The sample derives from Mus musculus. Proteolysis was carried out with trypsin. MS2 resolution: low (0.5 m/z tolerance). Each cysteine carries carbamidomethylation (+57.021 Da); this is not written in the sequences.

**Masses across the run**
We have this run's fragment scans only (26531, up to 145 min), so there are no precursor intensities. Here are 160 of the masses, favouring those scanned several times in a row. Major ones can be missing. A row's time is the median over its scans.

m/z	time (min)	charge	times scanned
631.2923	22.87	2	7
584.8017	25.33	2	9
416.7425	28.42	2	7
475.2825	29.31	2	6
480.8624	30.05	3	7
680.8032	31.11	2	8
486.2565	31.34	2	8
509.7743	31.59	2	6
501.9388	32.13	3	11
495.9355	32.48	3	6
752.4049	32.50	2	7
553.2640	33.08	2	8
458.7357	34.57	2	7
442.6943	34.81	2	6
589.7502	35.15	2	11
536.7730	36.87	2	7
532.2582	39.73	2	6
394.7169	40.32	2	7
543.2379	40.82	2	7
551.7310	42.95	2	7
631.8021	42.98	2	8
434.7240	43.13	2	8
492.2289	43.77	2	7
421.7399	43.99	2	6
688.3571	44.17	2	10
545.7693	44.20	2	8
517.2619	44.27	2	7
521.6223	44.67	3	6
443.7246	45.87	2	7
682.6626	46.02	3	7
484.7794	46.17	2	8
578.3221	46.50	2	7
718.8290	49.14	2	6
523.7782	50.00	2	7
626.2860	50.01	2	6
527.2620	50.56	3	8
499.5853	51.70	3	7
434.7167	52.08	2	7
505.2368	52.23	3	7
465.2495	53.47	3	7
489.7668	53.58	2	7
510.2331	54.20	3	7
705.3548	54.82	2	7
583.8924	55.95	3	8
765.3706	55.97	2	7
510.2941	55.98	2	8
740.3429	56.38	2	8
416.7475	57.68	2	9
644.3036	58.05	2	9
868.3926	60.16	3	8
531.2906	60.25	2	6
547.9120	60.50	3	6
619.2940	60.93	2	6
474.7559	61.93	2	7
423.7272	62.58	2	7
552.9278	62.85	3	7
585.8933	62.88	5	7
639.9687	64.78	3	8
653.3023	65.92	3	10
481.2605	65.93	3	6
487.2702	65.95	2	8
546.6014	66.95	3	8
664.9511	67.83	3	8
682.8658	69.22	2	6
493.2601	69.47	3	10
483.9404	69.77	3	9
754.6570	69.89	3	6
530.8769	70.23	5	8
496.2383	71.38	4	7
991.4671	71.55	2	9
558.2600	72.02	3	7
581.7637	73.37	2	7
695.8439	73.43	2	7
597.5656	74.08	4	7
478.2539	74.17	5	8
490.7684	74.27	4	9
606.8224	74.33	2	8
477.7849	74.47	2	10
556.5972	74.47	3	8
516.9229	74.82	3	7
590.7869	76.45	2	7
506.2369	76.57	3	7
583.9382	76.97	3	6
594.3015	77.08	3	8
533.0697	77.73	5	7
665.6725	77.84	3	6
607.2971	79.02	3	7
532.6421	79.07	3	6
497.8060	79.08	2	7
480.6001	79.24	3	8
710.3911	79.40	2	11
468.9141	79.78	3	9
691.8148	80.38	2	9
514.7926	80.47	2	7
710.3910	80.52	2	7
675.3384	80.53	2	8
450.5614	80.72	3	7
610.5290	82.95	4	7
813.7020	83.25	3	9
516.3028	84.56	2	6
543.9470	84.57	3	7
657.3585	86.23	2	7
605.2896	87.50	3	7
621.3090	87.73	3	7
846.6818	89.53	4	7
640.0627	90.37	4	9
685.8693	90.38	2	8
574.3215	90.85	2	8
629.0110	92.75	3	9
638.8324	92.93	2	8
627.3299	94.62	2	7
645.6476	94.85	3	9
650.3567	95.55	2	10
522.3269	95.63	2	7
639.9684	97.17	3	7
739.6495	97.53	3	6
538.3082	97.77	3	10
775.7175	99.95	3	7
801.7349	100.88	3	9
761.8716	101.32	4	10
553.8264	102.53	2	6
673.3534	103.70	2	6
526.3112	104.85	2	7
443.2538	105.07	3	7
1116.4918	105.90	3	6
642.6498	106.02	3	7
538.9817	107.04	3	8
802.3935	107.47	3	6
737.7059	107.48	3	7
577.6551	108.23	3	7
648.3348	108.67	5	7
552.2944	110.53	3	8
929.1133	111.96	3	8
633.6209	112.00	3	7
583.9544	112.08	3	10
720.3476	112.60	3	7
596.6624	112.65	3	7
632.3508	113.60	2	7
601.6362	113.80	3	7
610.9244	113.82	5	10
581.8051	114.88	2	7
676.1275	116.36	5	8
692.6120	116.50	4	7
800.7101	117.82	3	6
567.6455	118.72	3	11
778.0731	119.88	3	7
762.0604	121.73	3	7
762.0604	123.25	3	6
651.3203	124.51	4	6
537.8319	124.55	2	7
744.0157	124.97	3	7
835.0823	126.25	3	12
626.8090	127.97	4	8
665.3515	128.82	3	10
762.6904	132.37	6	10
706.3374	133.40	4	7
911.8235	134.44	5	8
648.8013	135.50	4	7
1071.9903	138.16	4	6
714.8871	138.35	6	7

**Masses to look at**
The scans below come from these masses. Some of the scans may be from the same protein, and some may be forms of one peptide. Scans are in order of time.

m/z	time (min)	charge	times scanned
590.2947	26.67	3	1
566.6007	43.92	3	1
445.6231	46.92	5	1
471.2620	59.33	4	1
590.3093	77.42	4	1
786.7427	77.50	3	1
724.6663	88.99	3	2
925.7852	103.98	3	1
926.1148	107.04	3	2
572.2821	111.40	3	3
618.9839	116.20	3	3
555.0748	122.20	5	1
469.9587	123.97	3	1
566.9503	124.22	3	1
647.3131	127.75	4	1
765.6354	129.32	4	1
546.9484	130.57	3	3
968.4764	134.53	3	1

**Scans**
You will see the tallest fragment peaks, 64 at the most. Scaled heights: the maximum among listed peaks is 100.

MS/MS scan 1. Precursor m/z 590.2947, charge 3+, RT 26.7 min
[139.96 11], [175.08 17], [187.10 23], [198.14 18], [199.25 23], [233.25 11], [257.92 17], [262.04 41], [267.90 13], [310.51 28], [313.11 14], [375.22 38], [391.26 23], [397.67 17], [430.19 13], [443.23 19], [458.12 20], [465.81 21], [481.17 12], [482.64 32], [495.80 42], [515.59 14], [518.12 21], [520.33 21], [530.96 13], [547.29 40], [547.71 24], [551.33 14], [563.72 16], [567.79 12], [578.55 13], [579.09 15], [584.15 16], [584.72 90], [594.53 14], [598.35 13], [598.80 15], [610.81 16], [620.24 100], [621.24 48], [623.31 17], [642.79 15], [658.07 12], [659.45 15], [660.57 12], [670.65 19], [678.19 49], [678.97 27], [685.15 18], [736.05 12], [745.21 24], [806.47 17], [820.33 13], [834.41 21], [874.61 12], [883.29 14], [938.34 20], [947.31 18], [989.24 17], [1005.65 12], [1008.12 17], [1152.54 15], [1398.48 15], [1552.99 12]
Sequence: no confident match

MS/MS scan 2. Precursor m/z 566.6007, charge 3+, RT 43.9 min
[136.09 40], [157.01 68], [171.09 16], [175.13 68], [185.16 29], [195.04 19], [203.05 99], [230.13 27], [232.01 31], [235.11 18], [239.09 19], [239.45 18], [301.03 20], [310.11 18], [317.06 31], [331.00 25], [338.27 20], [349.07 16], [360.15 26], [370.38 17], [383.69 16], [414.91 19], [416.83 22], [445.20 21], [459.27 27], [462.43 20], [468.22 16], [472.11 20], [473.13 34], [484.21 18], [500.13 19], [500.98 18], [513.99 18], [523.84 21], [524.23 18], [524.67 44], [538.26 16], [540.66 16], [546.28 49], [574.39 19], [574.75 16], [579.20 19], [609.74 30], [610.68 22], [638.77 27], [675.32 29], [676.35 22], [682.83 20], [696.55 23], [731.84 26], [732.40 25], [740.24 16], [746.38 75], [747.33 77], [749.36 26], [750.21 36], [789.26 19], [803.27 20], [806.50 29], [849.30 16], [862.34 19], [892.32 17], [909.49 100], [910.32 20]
Sequence: SDNYATHYAESVKGR
Estimated confidence: 0.99
From: Igh protein (Igh, Q6PIP8)
Explained peaks: 909.49 (y8), 203.05 (b2), 746.38 (y7), 175.13 (y1), 157.01 (y1-H2O), 546.28 (y5), 136.09 (Y immonium), 317.06 (b3), 232.01 (y2), 609.74 (y11++), 675.32 (y6), 459.27 (y4), 230.13 (y4++), 360.15 (y3), 523.84 (y9++), 910.32 (y8 iso1), 338.27 (y6++), 574.39 (y10++), 789.26 (b7)

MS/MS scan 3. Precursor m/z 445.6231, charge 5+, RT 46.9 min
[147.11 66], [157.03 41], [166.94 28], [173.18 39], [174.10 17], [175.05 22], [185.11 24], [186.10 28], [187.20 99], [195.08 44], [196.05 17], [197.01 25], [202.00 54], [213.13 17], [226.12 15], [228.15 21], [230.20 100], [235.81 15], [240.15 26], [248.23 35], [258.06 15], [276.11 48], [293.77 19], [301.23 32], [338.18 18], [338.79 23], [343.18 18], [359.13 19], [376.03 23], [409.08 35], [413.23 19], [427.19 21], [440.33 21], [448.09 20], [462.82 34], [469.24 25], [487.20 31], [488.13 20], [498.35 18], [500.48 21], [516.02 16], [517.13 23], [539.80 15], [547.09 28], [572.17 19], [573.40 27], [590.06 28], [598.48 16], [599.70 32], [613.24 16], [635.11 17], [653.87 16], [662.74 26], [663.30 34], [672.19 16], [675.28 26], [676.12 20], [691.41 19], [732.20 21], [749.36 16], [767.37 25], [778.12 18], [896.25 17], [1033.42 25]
Sequence: TQEQISNVKYHEDFEKTK
Estimated confidence: 0.99
From: LIM zinc-binding domain-containing Nebulette (Nebl, Q9DC07)
Explained peaks: 230.20 (b2), 147.11 (y1), 202.00 (a2), 248.23 (y2), 663.30 (y10++), 487.20 (b4), 1033.42 (y8), 767.37 (y6), 469.24 (b4-H2O), 359.13 (b3), 749.36 (y6-H2O)

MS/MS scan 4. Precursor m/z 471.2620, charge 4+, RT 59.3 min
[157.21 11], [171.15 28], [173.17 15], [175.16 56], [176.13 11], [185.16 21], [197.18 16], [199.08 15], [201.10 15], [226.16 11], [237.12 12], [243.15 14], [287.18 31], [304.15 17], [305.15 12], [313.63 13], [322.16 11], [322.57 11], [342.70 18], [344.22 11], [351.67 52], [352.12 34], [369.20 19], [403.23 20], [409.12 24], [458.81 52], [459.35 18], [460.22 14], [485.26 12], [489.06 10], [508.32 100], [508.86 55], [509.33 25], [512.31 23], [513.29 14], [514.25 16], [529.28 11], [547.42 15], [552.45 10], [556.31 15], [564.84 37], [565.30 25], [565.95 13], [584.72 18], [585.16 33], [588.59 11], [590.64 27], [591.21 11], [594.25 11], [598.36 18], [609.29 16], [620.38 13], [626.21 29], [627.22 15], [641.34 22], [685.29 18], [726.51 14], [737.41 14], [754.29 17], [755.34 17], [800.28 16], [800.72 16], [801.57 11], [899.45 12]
Sequence: LNRQNQIVVDEIRER
Estimated confidence: 0.99
From: Myeloperoxidase (Mpo, P11247)
Explained peaks: 508.32 (y8++), 175.16 (y1), 351.67 (y5++), 458.81 (y7++), 564.84 (y9++), 287.18 (y4++ or y2-NH3), 626.21 (b5), 512.31 (b4), 304.15 (y2), 754.29 (b6), 609.29 (b5-NH3), 627.22 (b5 iso1), 737.41 (b6-NH3), 313.63 (b5++)

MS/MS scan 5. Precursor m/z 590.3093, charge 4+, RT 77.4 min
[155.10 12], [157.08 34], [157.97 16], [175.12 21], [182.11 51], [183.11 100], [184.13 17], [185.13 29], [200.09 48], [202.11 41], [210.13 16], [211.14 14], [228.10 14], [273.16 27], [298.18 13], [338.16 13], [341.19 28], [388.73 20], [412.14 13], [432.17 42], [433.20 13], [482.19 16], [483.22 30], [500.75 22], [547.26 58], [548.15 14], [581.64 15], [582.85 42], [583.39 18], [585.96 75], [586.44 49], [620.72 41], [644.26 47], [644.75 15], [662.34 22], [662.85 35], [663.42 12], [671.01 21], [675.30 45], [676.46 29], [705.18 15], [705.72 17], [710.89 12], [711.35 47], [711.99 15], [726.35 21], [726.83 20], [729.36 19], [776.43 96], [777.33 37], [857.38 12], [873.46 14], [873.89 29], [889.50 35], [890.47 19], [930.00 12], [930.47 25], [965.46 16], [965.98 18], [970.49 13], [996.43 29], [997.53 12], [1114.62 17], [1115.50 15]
Sequence: QVSNAIVRFPNDQLTKDQER
Estimated confidence: 0.99
From: Myeloperoxidase (Mpo, P11247)
Explained peaks: 776.43 (y6), 585.96 (p-H2O++++), 547.26 (y4), 200.09 (a2), 711.35 (y18+++), 644.26 (y16+++), 675.30 (y5), 582.85 (y14+++), 432.17 (y3), 620.72 (y15+++), 777.33 (y6 iso1), 889.50 (y7), 157.08 (y1-H2O), 483.22 (b5-NH3), 930.47 (y15++), 662.34 (b12-H2O++), 175.12 (y1), 726.35 (b13-H2O++), 388.73 (y6++), 890.47 (y7 iso1), 965.98 (y16++), 210.13 (b2-H2O), 482.19 (b5-H2O), 548.15 (y4 iso1), 228.10 (b2), 873.46 (y14++), 338.16 (y5++), 298.18 (b3-NH3), 433.20 (y3 iso1)

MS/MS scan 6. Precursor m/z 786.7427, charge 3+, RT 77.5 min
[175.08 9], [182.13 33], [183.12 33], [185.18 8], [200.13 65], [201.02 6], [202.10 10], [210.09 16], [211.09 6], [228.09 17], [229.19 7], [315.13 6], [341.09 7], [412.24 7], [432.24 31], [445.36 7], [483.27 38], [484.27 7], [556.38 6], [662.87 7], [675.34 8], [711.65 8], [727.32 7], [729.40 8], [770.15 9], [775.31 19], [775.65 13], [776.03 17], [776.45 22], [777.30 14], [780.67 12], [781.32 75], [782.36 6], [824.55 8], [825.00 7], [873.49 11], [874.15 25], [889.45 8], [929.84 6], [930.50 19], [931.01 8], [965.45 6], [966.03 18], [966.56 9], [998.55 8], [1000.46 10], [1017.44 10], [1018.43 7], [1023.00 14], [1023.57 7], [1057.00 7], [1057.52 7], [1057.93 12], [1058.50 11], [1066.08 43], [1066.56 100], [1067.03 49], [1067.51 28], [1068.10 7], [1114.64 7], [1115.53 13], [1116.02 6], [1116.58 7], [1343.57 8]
The same neutral mass as scan 5, in a different charge state and at about the same time. Recurring here: that scan's b2, y1, y3, y5, y6, y7 and y14++.
Sequence: QVSNAIVRFPNDQLTKDQER
Estimated confidence: 0.99
From: Myeloperoxidase (Mpo, P11247)
Explained peaks: 200.13 (a2), 1066.08 (y18++), 483.27 (b5-NH3), 432.24 (y3), 776.45 (y6), 228.09 (b2), 210.09 (b2-H2O), 777.30 (y6 iso1), 1023.00 (y17++), 1115.53 (y19++ or y9-NH3), 873.49 (y14++), 1000.46 (y8-NH3), 1017.44 (y8), 175.08 (y1), 675.34 (y5), 1343.57 (y11), 889.45 (y7), 998.55 (b9-NH3), 412.24 (b4-NH3), 445.36 (y7++), 1018.43 (y8 iso1), 484.27 (b5-NH3 iso1), 1114.64 (y9-H2O), 1057.00 (y18-H2O++), 965.45 (y16++), 929.84 (y15++), 315.13 (b3)

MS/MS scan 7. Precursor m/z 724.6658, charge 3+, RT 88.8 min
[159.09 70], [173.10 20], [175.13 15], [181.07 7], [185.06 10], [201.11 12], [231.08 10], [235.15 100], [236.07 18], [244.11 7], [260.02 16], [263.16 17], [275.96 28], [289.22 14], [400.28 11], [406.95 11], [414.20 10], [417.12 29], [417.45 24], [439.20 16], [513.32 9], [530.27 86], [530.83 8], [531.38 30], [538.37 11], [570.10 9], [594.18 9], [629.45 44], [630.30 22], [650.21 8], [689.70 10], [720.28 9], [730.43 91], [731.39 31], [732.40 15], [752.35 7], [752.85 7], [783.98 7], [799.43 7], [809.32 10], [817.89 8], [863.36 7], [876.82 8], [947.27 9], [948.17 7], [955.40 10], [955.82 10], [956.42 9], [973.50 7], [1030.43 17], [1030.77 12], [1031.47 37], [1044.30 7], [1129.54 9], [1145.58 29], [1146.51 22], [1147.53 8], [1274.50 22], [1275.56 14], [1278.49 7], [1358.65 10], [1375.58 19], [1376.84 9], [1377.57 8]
Sequence: unknown

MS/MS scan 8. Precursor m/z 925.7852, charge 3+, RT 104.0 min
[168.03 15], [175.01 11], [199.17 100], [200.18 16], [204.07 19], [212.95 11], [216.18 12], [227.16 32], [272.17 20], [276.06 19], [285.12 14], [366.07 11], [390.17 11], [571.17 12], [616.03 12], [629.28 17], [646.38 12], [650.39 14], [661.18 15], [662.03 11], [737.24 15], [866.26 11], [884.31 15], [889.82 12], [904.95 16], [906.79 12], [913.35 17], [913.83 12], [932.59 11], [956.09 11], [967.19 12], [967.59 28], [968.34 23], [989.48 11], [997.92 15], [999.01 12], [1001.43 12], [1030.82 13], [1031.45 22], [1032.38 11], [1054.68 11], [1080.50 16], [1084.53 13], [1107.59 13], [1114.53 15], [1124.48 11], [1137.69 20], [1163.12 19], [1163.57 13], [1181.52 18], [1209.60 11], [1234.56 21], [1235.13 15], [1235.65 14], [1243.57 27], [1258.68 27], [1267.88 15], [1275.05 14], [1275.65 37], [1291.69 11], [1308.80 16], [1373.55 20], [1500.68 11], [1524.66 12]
Sequence: IICDNTGITTVSKNNIFM(ox)SNTYPR
Estimated confidence: 0.99
From: Myeloperoxidase (Mpo, P11247)
Explained peaks: 199.17 (a2), 1275.65 (b12), 227.16 (b2), 1243.57 (b22-H2O++), 1258.68 (y10), 1031.45 (y8), 1137.69 (y20++), 272.17 (y2), 629.28 (b12-H2O++), 1080.50 (y19++), 737.24 (y6), 884.31 (y7), 1275.05 (y22++), 650.39 (y5), 1001.43 (y17++), 1054.68 (b19-H2O++), 175.01 (y1), 1500.68 (y12), 1032.38 (y8 iso1)

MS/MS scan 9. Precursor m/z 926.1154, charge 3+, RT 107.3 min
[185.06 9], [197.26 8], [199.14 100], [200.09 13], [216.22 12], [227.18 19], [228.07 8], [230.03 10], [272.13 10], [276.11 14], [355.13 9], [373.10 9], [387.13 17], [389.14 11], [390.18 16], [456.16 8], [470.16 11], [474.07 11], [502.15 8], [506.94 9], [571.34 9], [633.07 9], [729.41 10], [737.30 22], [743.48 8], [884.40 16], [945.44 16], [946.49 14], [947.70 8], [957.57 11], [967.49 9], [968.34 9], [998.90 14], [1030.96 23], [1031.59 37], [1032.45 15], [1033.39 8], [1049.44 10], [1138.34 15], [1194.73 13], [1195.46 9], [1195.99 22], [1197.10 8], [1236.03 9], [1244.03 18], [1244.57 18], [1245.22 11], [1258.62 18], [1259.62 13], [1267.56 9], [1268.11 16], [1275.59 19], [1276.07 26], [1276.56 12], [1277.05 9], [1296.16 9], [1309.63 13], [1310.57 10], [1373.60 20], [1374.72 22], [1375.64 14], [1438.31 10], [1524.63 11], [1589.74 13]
Relative to scan 8, the neutral mass is about 0.99 Da heavier. The peaks in common include that scan's b2, y2, y6, y7, y8 and y10.
Sequence: IICDNTGITTVSKN(deam)NIFM(ox)SNTYPR
Estimated confidence: 0.60
Runners-up: IICDNTGITTVSKNN(deam)IFM(ox)SNTYPR, 0.30
Positional isomers that this scan does not fully resolve.
From: Myeloperoxidase (Mpo, P11247)
Explained peaks for the leading candidate: 199.14 (a2), 1031.59 (y8), 1276.07 (y22++), 1030.96 (y18++), 737.30 (y6), 1195.99 (y21++), 1373.60 (y11), 227.18 (b2), 1258.62 (y10), 1244.03 (b22-H2O++), 387.13 (b3), 884.40 (y7), 945.44 (y16++), 1032.45 (y8 iso1), 1138.34 (y20++), 1259.62 (y10 iso1), 272.13 (y2), 502.15 (b4)

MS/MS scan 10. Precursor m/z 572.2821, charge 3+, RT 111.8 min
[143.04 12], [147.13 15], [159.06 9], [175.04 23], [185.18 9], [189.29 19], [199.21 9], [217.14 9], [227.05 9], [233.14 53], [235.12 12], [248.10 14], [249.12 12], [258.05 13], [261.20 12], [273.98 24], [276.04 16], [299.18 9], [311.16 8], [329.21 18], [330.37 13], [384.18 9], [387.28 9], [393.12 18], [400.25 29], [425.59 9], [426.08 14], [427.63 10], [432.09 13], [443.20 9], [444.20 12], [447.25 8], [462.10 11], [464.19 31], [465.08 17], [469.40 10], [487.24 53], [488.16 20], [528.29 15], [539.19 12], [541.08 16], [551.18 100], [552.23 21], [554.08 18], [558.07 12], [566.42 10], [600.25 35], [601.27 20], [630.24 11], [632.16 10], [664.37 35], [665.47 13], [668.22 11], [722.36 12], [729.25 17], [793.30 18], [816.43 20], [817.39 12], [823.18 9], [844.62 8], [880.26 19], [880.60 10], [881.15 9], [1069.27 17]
Sequence: LFSTSADLSELSAM(ox)AR
Estimated confidence: 0.99
From: Protein Z-dependent protease inhibitor (Serpina10, Q8R121)
Explained peaks: 551.18 (y5), 233.14 (a2), 664.37 (y6), 464.19 (y4), 175.04 (y1), 552.23 (y5 iso1), 880.26 (y8), 393.12 (y3), 793.30 (y7), 276.04 (y5++), 665.47 (y6 iso1), 722.36 (b7), 261.20 (b2), 566.42 (p-H2O+++)

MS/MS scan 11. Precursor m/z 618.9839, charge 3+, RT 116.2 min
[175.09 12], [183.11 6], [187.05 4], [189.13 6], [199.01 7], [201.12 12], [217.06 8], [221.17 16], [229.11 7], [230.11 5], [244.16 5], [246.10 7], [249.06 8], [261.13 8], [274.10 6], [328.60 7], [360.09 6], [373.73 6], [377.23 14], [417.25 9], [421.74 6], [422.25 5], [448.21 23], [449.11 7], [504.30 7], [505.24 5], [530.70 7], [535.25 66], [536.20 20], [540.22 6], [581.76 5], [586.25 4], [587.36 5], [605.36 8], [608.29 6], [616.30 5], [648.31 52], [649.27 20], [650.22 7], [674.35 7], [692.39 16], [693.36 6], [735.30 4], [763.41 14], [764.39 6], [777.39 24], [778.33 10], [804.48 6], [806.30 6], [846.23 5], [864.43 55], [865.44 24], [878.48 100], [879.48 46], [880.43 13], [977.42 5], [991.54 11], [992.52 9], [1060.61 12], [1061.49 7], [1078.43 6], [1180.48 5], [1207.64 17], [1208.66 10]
Sequence: RLFSTSADLSELSAMAR
Estimated confidence: 0.99
From: Protein Z-dependent protease inhibitor (Serpina10, Q8R121)
Explained peaks: 878.48 (b8), 535.25 (y5), 864.43 (y8), 648.31 (y6), 879.48 (b8 iso1), 865.44 (y8 iso1), 777.39 (y7), 448.21 (y4), 649.27 (y6 iso1), 536.20 (y5 iso1), 1207.64 (b11), 692.39 (b6), 377.23 (y3), 763.41 (b7), 1060.61 (b10-H2O), 175.09 (y1), 991.54 (b9), 778.33 (y7 iso1), 1208.66 (b11 iso1), 417.25 (b3), 992.52 (b9 iso1), 605.36 (b5), 674.35 (b6-H2O), 504.30 (b4), 246.10 (y2), 449.11 (y4 iso1), 229.11 (y2-NH3), 693.36 (b6 iso1), 764.39 (b7 iso1), 189.13 (y3++), 1078.43 (b10), 977.42 (y9), 587.36 (b5-H2O)

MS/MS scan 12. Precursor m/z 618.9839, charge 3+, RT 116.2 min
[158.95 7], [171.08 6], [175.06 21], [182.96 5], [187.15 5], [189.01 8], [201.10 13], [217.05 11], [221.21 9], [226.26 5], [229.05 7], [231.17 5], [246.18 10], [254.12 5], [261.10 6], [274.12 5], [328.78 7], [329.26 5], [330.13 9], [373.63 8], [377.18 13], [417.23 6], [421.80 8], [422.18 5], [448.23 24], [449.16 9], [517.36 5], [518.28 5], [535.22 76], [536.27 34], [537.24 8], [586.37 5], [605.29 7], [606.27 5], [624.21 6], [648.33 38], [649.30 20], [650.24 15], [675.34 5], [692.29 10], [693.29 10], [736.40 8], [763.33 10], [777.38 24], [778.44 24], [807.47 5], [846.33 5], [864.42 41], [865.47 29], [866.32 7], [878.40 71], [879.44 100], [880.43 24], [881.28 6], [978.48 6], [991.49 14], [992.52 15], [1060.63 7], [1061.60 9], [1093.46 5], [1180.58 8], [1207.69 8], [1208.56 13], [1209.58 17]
Same precursor as scan 11 and at about the same time. The peaks in common include that scan's y1, y2, y3, y4, y5, y6, y7 and y8.
Sequence: RLFSTSADLSELSAMAR
Estimated confidence: 0.99
From: Protein Z-dependent protease inhibitor (Serpina10, Q8R121)
Explained peaks: 535.22 (y5), 878.40 (b8), 864.42 (y8), 648.33 (y6), 536.27 (y5 iso1), 865.47 (y8 iso1), 448.23 (y4), 777.38 (y7), 175.06 (y1), 649.30 (y6 iso1), 991.49 (b9), 377.18 (y3), 763.33 (b7), 246.18 (y2), 692.29 (b6), 449.16 (y4 iso1), 1207.69 (b11), 229.05 (y2-NH3), 605.29 (b5), 417.23 (b3), 675.34 (b6-NH3)

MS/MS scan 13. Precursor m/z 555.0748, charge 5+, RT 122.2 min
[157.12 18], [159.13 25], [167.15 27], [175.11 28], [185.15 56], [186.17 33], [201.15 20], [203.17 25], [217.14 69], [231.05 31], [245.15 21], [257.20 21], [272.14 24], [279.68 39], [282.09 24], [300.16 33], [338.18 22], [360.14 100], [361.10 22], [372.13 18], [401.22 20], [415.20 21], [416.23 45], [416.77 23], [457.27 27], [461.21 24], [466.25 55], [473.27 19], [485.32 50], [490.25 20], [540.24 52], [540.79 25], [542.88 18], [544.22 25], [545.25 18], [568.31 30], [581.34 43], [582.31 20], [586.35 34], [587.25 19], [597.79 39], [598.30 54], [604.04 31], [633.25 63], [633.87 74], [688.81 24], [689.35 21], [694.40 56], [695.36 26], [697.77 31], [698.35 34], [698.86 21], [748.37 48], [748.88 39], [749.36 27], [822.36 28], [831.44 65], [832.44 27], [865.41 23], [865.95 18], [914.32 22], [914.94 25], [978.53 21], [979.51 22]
Sequence: GKWLTPFDPSFTEADTFHLDKYR
Estimated confidence: 0.99
From: Protein Z-dependent protease inhibitor (Serpina10, Q8R121)
Explained peaks: 831.44 (y6), 694.40 (y5), 466.25 (y3), 485.32 (b4), 748.37 (y12++), 581.34 (y4), 597.79 (y9++), 586.35 (b5), 697.77 (y11++), 568.31 (b5-H2O), 175.11 (y1), 457.27 (a4), 832.44 (y6 iso1), 695.36 (y5 iso1), 159.13 (W immonium), 865.41 (y14++), 338.18 (y2), 978.53 (y7), 582.31 (y4 iso1), 473.27 (b8++), 157.12 (y1-H2O), 372.13 (b3)

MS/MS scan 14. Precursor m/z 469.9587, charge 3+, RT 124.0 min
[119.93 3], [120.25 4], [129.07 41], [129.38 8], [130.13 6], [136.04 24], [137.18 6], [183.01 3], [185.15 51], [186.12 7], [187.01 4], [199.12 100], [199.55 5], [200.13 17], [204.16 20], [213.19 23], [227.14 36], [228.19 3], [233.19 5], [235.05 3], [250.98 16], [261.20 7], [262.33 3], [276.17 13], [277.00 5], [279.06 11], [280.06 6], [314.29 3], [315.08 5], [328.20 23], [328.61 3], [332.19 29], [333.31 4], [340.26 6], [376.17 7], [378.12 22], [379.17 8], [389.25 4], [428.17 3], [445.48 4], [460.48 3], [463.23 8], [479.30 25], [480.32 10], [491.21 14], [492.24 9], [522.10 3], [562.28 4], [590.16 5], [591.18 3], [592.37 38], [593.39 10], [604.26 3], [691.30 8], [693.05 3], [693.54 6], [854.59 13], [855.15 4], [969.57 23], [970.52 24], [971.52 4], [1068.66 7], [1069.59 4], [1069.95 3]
Sequence: LILVDYVLFKGK
Estimated confidence: 0.99
From: Protein Z-dependent protease inhibitor (Serpina10, Q8R121)
Explained peaks: 199.12 (a2), 129.07 (y1-H2O), 592.37 (y5), 227.14 (b2), 332.19 (y3), 479.30 (y4), 136.04 (Y immonium), 969.57 (y8), 204.16 (y2), 854.59 (y7), 593.39 (y5 iso1), 480.32 (y4 iso1), 691.30 (y6), 1068.66 (y9), 340.26 (b3), 1069.59 (y9 iso1), 314.29 (y3-H2O)

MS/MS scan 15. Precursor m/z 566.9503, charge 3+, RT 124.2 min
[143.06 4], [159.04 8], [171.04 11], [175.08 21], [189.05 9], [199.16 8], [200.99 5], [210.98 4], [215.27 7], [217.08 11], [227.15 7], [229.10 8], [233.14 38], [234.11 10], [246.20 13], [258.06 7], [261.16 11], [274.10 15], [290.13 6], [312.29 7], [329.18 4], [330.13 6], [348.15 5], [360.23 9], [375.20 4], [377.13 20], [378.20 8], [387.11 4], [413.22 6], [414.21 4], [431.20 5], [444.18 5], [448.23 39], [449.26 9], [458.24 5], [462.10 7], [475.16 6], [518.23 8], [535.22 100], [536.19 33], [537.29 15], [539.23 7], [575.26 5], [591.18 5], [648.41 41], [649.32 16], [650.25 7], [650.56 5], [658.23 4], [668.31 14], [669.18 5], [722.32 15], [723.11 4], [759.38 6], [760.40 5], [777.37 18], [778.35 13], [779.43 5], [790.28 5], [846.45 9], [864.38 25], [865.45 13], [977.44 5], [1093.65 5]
Compared with scan 10, this peptide measures about 16.00 Da lighter. The peaks in common include scan 10's b2, b7 and y1. Shifted by that mass: that scan's y3 to 377.13, y4 to 448.23, y5 to 535.22, y6 to 648.41, y7 to 777.37.
Sequence: LFSTSADLSELSAMAR
Estimated confidence: 0.99
From: Protein Z-dependent protease inhibitor (Serpina10, Q8R121)
Explained peaks: 535.22 (y5), 648.41 (y6), 448.23 (y4), 233.14 (a2), 864.38 (y8), 175.08 (y1), 377.13 (y3), 777.37 (y7), 649.32 (y6 iso1), 722.32 (b7), 246.20 (y2), 865.45 (y8 iso1), 261.16 (b2), 360.23 (y3-NH3), 189.05 (y3++), 229.10 (y2-NH3), 330.13 (b3-H2O), 759.38 (y7-H2O), 348.15 (b3), 977.44 (y9)

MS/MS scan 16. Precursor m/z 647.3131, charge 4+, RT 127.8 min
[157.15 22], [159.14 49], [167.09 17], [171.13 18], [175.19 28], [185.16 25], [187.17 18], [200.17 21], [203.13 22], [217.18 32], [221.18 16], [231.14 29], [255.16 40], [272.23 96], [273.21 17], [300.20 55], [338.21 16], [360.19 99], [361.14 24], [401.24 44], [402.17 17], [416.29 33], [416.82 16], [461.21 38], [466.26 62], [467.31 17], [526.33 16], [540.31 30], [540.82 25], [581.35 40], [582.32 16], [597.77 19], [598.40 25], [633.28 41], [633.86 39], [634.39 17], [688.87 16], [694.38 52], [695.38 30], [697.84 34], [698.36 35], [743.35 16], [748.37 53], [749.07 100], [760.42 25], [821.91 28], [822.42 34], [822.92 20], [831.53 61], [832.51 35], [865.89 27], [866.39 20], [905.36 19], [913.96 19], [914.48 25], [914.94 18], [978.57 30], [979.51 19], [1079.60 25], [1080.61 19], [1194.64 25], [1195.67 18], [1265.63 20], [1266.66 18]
Relative to scan 13, the neutral mass is about 185.11 Da lighter. Shared peaks include that scan's y3, y4, y5, y6, y7, y11++, y12++ and y14++. Moved by the same mass: that scan's b4 to 300.20 (b2 here), b5 to 401.24 (b3 here).
Sequence: WLTPFDPSFTEADTFHLDKYR
Estimated confidence: 0.99
From: Protein Z-dependent protease inhibitor (Serpina10, Q8R121)
Explained peaks: 272.23 (a2), 466.26 (y3), 831.53 (y6), 300.20 (b2), 748.37 (y12++), 694.38 (y5), 159.14 (W immonium), 401.24 (b3), 633.28 (y10++), 581.35 (y4), 832.51 (y6 iso1), 697.84 (y11++), 416.29 (y6++), 540.31 (y8++), 978.57 (y7), 695.38 (y5 iso1), 175.19 (y1), 821.91 (y13++), 865.89 (y14++), 1079.60 (y8), 760.42 (b6), 1194.64 (y9), 157.15 (y1-H2O), 1265.63 (y10), 979.51 (y7 iso1), 1080.61 (y8 iso1), 913.96 (y15++), 1266.66 (y10 iso1), 1195.67 (y9 iso1), 467.31 (y3 iso1), 402.17 (b3 iso1), 582.32 (y4 iso1), 338.21 (y2)

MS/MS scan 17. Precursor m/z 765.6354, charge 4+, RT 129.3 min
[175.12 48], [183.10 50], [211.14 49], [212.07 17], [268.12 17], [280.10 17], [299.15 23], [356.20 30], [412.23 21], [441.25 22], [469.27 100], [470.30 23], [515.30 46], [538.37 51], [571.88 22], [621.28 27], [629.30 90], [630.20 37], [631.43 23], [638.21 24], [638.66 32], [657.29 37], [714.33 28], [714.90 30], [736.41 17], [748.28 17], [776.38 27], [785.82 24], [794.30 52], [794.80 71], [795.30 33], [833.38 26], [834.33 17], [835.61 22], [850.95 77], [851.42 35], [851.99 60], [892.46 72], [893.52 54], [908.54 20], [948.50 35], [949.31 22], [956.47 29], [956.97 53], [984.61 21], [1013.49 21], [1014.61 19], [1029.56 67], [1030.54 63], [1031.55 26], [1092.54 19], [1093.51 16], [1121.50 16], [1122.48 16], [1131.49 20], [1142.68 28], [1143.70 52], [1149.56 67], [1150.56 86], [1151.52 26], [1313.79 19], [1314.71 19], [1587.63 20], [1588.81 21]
Sequence: RAAGICFGDSGGPLICN(deam)GILHGVDSFVIR
Estimated confidence: 0.70
From: Myeloblastin (Prtn3, Q61096), if the peptide is right
Explained peaks: 469.27 (b5), 629.30 (b6), 850.95 (y15++), 892.46 (y8), 794.80 (y14++), 1149.56 (b12), 1029.56 (y9), 211.14 (b2-NH3), 175.12 (y1), 515.30 (y9++), 630.20 (b6 iso1), 948.50 (b9), 356.20 (b4), 714.33 (y13++), 1142.68 (y10), 621.28 (y5), 776.38 (b7), 833.38 (b8), 470.30 (b5 iso1), 299.15 (b3), 835.61 (y7), 571.88 (y10++), 441.25 (a5), 949.31 (b9 iso1), 1013.49 (y19++), 984.61 (y18++), 1131.49 (b12-H2O), 1092.54 (b11), 268.12 (y4++), 736.41 (y6), 834.33 (b8 iso1), 1121.50 (a12), 1093.51 (b11 iso1)

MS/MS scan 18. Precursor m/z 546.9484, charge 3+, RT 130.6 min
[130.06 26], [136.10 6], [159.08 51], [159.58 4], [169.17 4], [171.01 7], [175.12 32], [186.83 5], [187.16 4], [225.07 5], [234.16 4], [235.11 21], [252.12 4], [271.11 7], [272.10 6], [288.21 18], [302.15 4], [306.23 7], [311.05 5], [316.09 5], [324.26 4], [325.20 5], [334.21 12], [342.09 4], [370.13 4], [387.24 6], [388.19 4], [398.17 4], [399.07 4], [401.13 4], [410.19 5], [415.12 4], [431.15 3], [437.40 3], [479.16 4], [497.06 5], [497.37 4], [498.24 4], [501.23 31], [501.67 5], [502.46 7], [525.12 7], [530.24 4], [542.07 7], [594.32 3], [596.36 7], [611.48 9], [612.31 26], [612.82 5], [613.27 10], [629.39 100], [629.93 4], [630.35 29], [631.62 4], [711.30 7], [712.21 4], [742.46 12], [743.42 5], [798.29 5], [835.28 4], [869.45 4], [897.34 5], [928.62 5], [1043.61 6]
Sequence: VSM(ox)YVDWIQNVLR
Estimated confidence: 0.99
From: Myeloblastin (Prtn3, Q61096)
Explained peaks: 629.39 (y5), 159.08 (W immonium), 175.12 (y1), 501.23 (y4), 612.31 (y5-NH3), 288.21 (y2), 742.46 (y6), 334.21 (b3), 611.48 (y5-H2O), 711.30 (b6), 596.36 (b5), 1043.61 (y8), 136.10 (Y immonium), 387.24 (y3), 743.42 (y6 iso1), 928.62 (y7), 316.09 (b3-H2O), 897.34 (b7), 187.16 (b2), 712.21 (b6 iso1), 169.17 (b2-H2O), 479.16 (b4-H2O)

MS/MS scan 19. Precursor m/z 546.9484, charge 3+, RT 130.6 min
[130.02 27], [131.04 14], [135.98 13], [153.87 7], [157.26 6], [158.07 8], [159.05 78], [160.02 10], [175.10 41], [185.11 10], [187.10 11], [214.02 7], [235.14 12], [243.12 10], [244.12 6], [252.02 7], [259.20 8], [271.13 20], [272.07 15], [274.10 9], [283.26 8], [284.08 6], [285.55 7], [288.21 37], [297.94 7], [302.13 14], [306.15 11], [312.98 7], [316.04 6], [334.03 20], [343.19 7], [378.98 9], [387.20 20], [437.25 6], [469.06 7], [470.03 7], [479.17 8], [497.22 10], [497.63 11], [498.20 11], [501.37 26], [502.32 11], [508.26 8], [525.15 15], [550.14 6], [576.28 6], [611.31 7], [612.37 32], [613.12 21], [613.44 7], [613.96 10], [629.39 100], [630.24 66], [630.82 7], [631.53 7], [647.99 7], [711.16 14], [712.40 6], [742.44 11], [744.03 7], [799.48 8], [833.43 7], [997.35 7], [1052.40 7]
Same precursor as scan 18 and at about the same time. Recurring here: that scan's b3, b6, y1, y2, y3, y4, y5 and y6.
Sequence: VSM(ox)YVDWIQNVLR
Estimated confidence: 0.99
From: Myeloblastin (Prtn3, Q61096)
Explained peaks: 629.39 (y5), 159.05 (W immonium), 175.10 (y1), 288.21 (y2), 612.37 (y5-NH3), 501.37 (y4), 334.03 (b3), 271.13 (y2-NH3), 387.20 (y3), 711.16 (b6), 135.98 (Y immonium), 187.10 (b2), 306.15 (a3), 502.32 (y4 iso1), 742.44 (y6), 497.22 (b4), 158.07 (y1-NH3), 479.17 (b4-H2O), 611.31 (y5-H2O), 316.04 (b3-H2O)

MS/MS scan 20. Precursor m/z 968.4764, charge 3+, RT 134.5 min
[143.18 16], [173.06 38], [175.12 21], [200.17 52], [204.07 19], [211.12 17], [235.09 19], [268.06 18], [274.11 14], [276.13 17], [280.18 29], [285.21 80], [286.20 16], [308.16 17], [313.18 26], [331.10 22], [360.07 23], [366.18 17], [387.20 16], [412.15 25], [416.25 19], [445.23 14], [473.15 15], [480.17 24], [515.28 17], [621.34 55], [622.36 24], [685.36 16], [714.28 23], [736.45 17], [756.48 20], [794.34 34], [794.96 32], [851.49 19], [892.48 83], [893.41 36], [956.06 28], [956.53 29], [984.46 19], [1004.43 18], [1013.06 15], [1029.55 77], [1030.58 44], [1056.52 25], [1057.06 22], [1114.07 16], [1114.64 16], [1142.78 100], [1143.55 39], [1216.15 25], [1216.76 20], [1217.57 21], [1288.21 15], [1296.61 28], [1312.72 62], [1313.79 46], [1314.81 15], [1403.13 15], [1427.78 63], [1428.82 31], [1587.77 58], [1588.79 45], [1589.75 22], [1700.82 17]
Sequence: AAGICFGDSGGPLICN(deam)GILHGVDSFVIR
Estimated confidence: 0.80
From: Myeloblastin (Prtn3, Q61096), if the peptide is right
Explained peaks: 1142.78 (y22++), 892.48 (y8), 285.21 (a4), 1029.55 (y9), 1427.78 (y13), 1312.72 (y12), 1587.77 (y14), 621.34 (y5), 200.17 (b3), 1313.79 (y12 iso1), 1588.79 (y14 iso1), 1030.58 (y9 iso1), 893.41 (y8 iso1), 794.34 (y14++), 1428.82 (y13 iso1), 1296.61 (y24++), 956.06 (y17++), 313.18 (b4), 1056.52 (y20++), 1216.15 (y23++), 622.36 (y5 iso1), 714.28 (y13++), 175.12 (y1), 984.46 (y18++), 515.28 (y9++), 1700.82 (y15), 736.45 (y6), 143.18 (b2), 1114.07 (y21++), 387.20 (y3), 1013.06 (y19++), 473.15 (b5), 445.23 (a5)

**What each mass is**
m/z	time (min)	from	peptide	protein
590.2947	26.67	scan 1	no label	-
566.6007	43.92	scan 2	SDNYATHYAESVKGR	Igh
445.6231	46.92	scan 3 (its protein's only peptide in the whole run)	TQEQISNVKYHEDFEKTK	Nebl (rests on one peptide)
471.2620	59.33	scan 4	LNRQNQIVVDEIRER	Mpo
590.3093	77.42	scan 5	QVSNAIVRFPNDQLTKDQER	Mpo
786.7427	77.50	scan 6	QVSNAIVRFPNDQLTKDQER	Mpo
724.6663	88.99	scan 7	no label	-
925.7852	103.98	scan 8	IICDNTGITTVSKNNIFM(ox)SNTYPR	Mpo
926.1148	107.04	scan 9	IICDNTGITTVSKN(deam)NIFM(ox)SNTYPR (site uncertain)	Mpo
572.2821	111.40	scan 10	LFSTSADLSELSAM(ox)AR	Serpina10
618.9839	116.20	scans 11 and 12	RLFSTSADLSELSAMAR	Serpina10
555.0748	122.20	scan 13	GKWLTPFDPSFTEADTFHLDKYR	Serpina10
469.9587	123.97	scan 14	LILVDYVLFKGK	Serpina10
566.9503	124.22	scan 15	LFSTSADLSELSAMAR	Serpina10
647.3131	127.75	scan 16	WLTPFDPSFTEADTFHLDKYR	Serpina10
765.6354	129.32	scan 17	RAAGICFGDSGGPLICN(deam)GILHGVDSFVIR (uncertain)	Prtn3, if the peptide is right
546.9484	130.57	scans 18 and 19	VSM(ox)YVDWIQNVLR	Prtn3
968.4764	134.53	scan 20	AAGICFGDSGGPLICN(deam)GILHGVDSFVIR (uncertain)	Prtn3, if the peptide is right

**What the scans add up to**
- Scans 4, 5, 6, 8 and 9: 3 peptides of Myeloperoxidase (Mpo, P11247). These scans cover residues 203-222, 531-545 and 676-699 of its 718 residues.
- Scans 10, 11, 12, 13, 14, 15 and 16: 5 peptides of Protein Z-dependent protease inhibitor (Serpina10, Q8R121). These scans cover residues 234-266 and 363-379 of its 448 residues.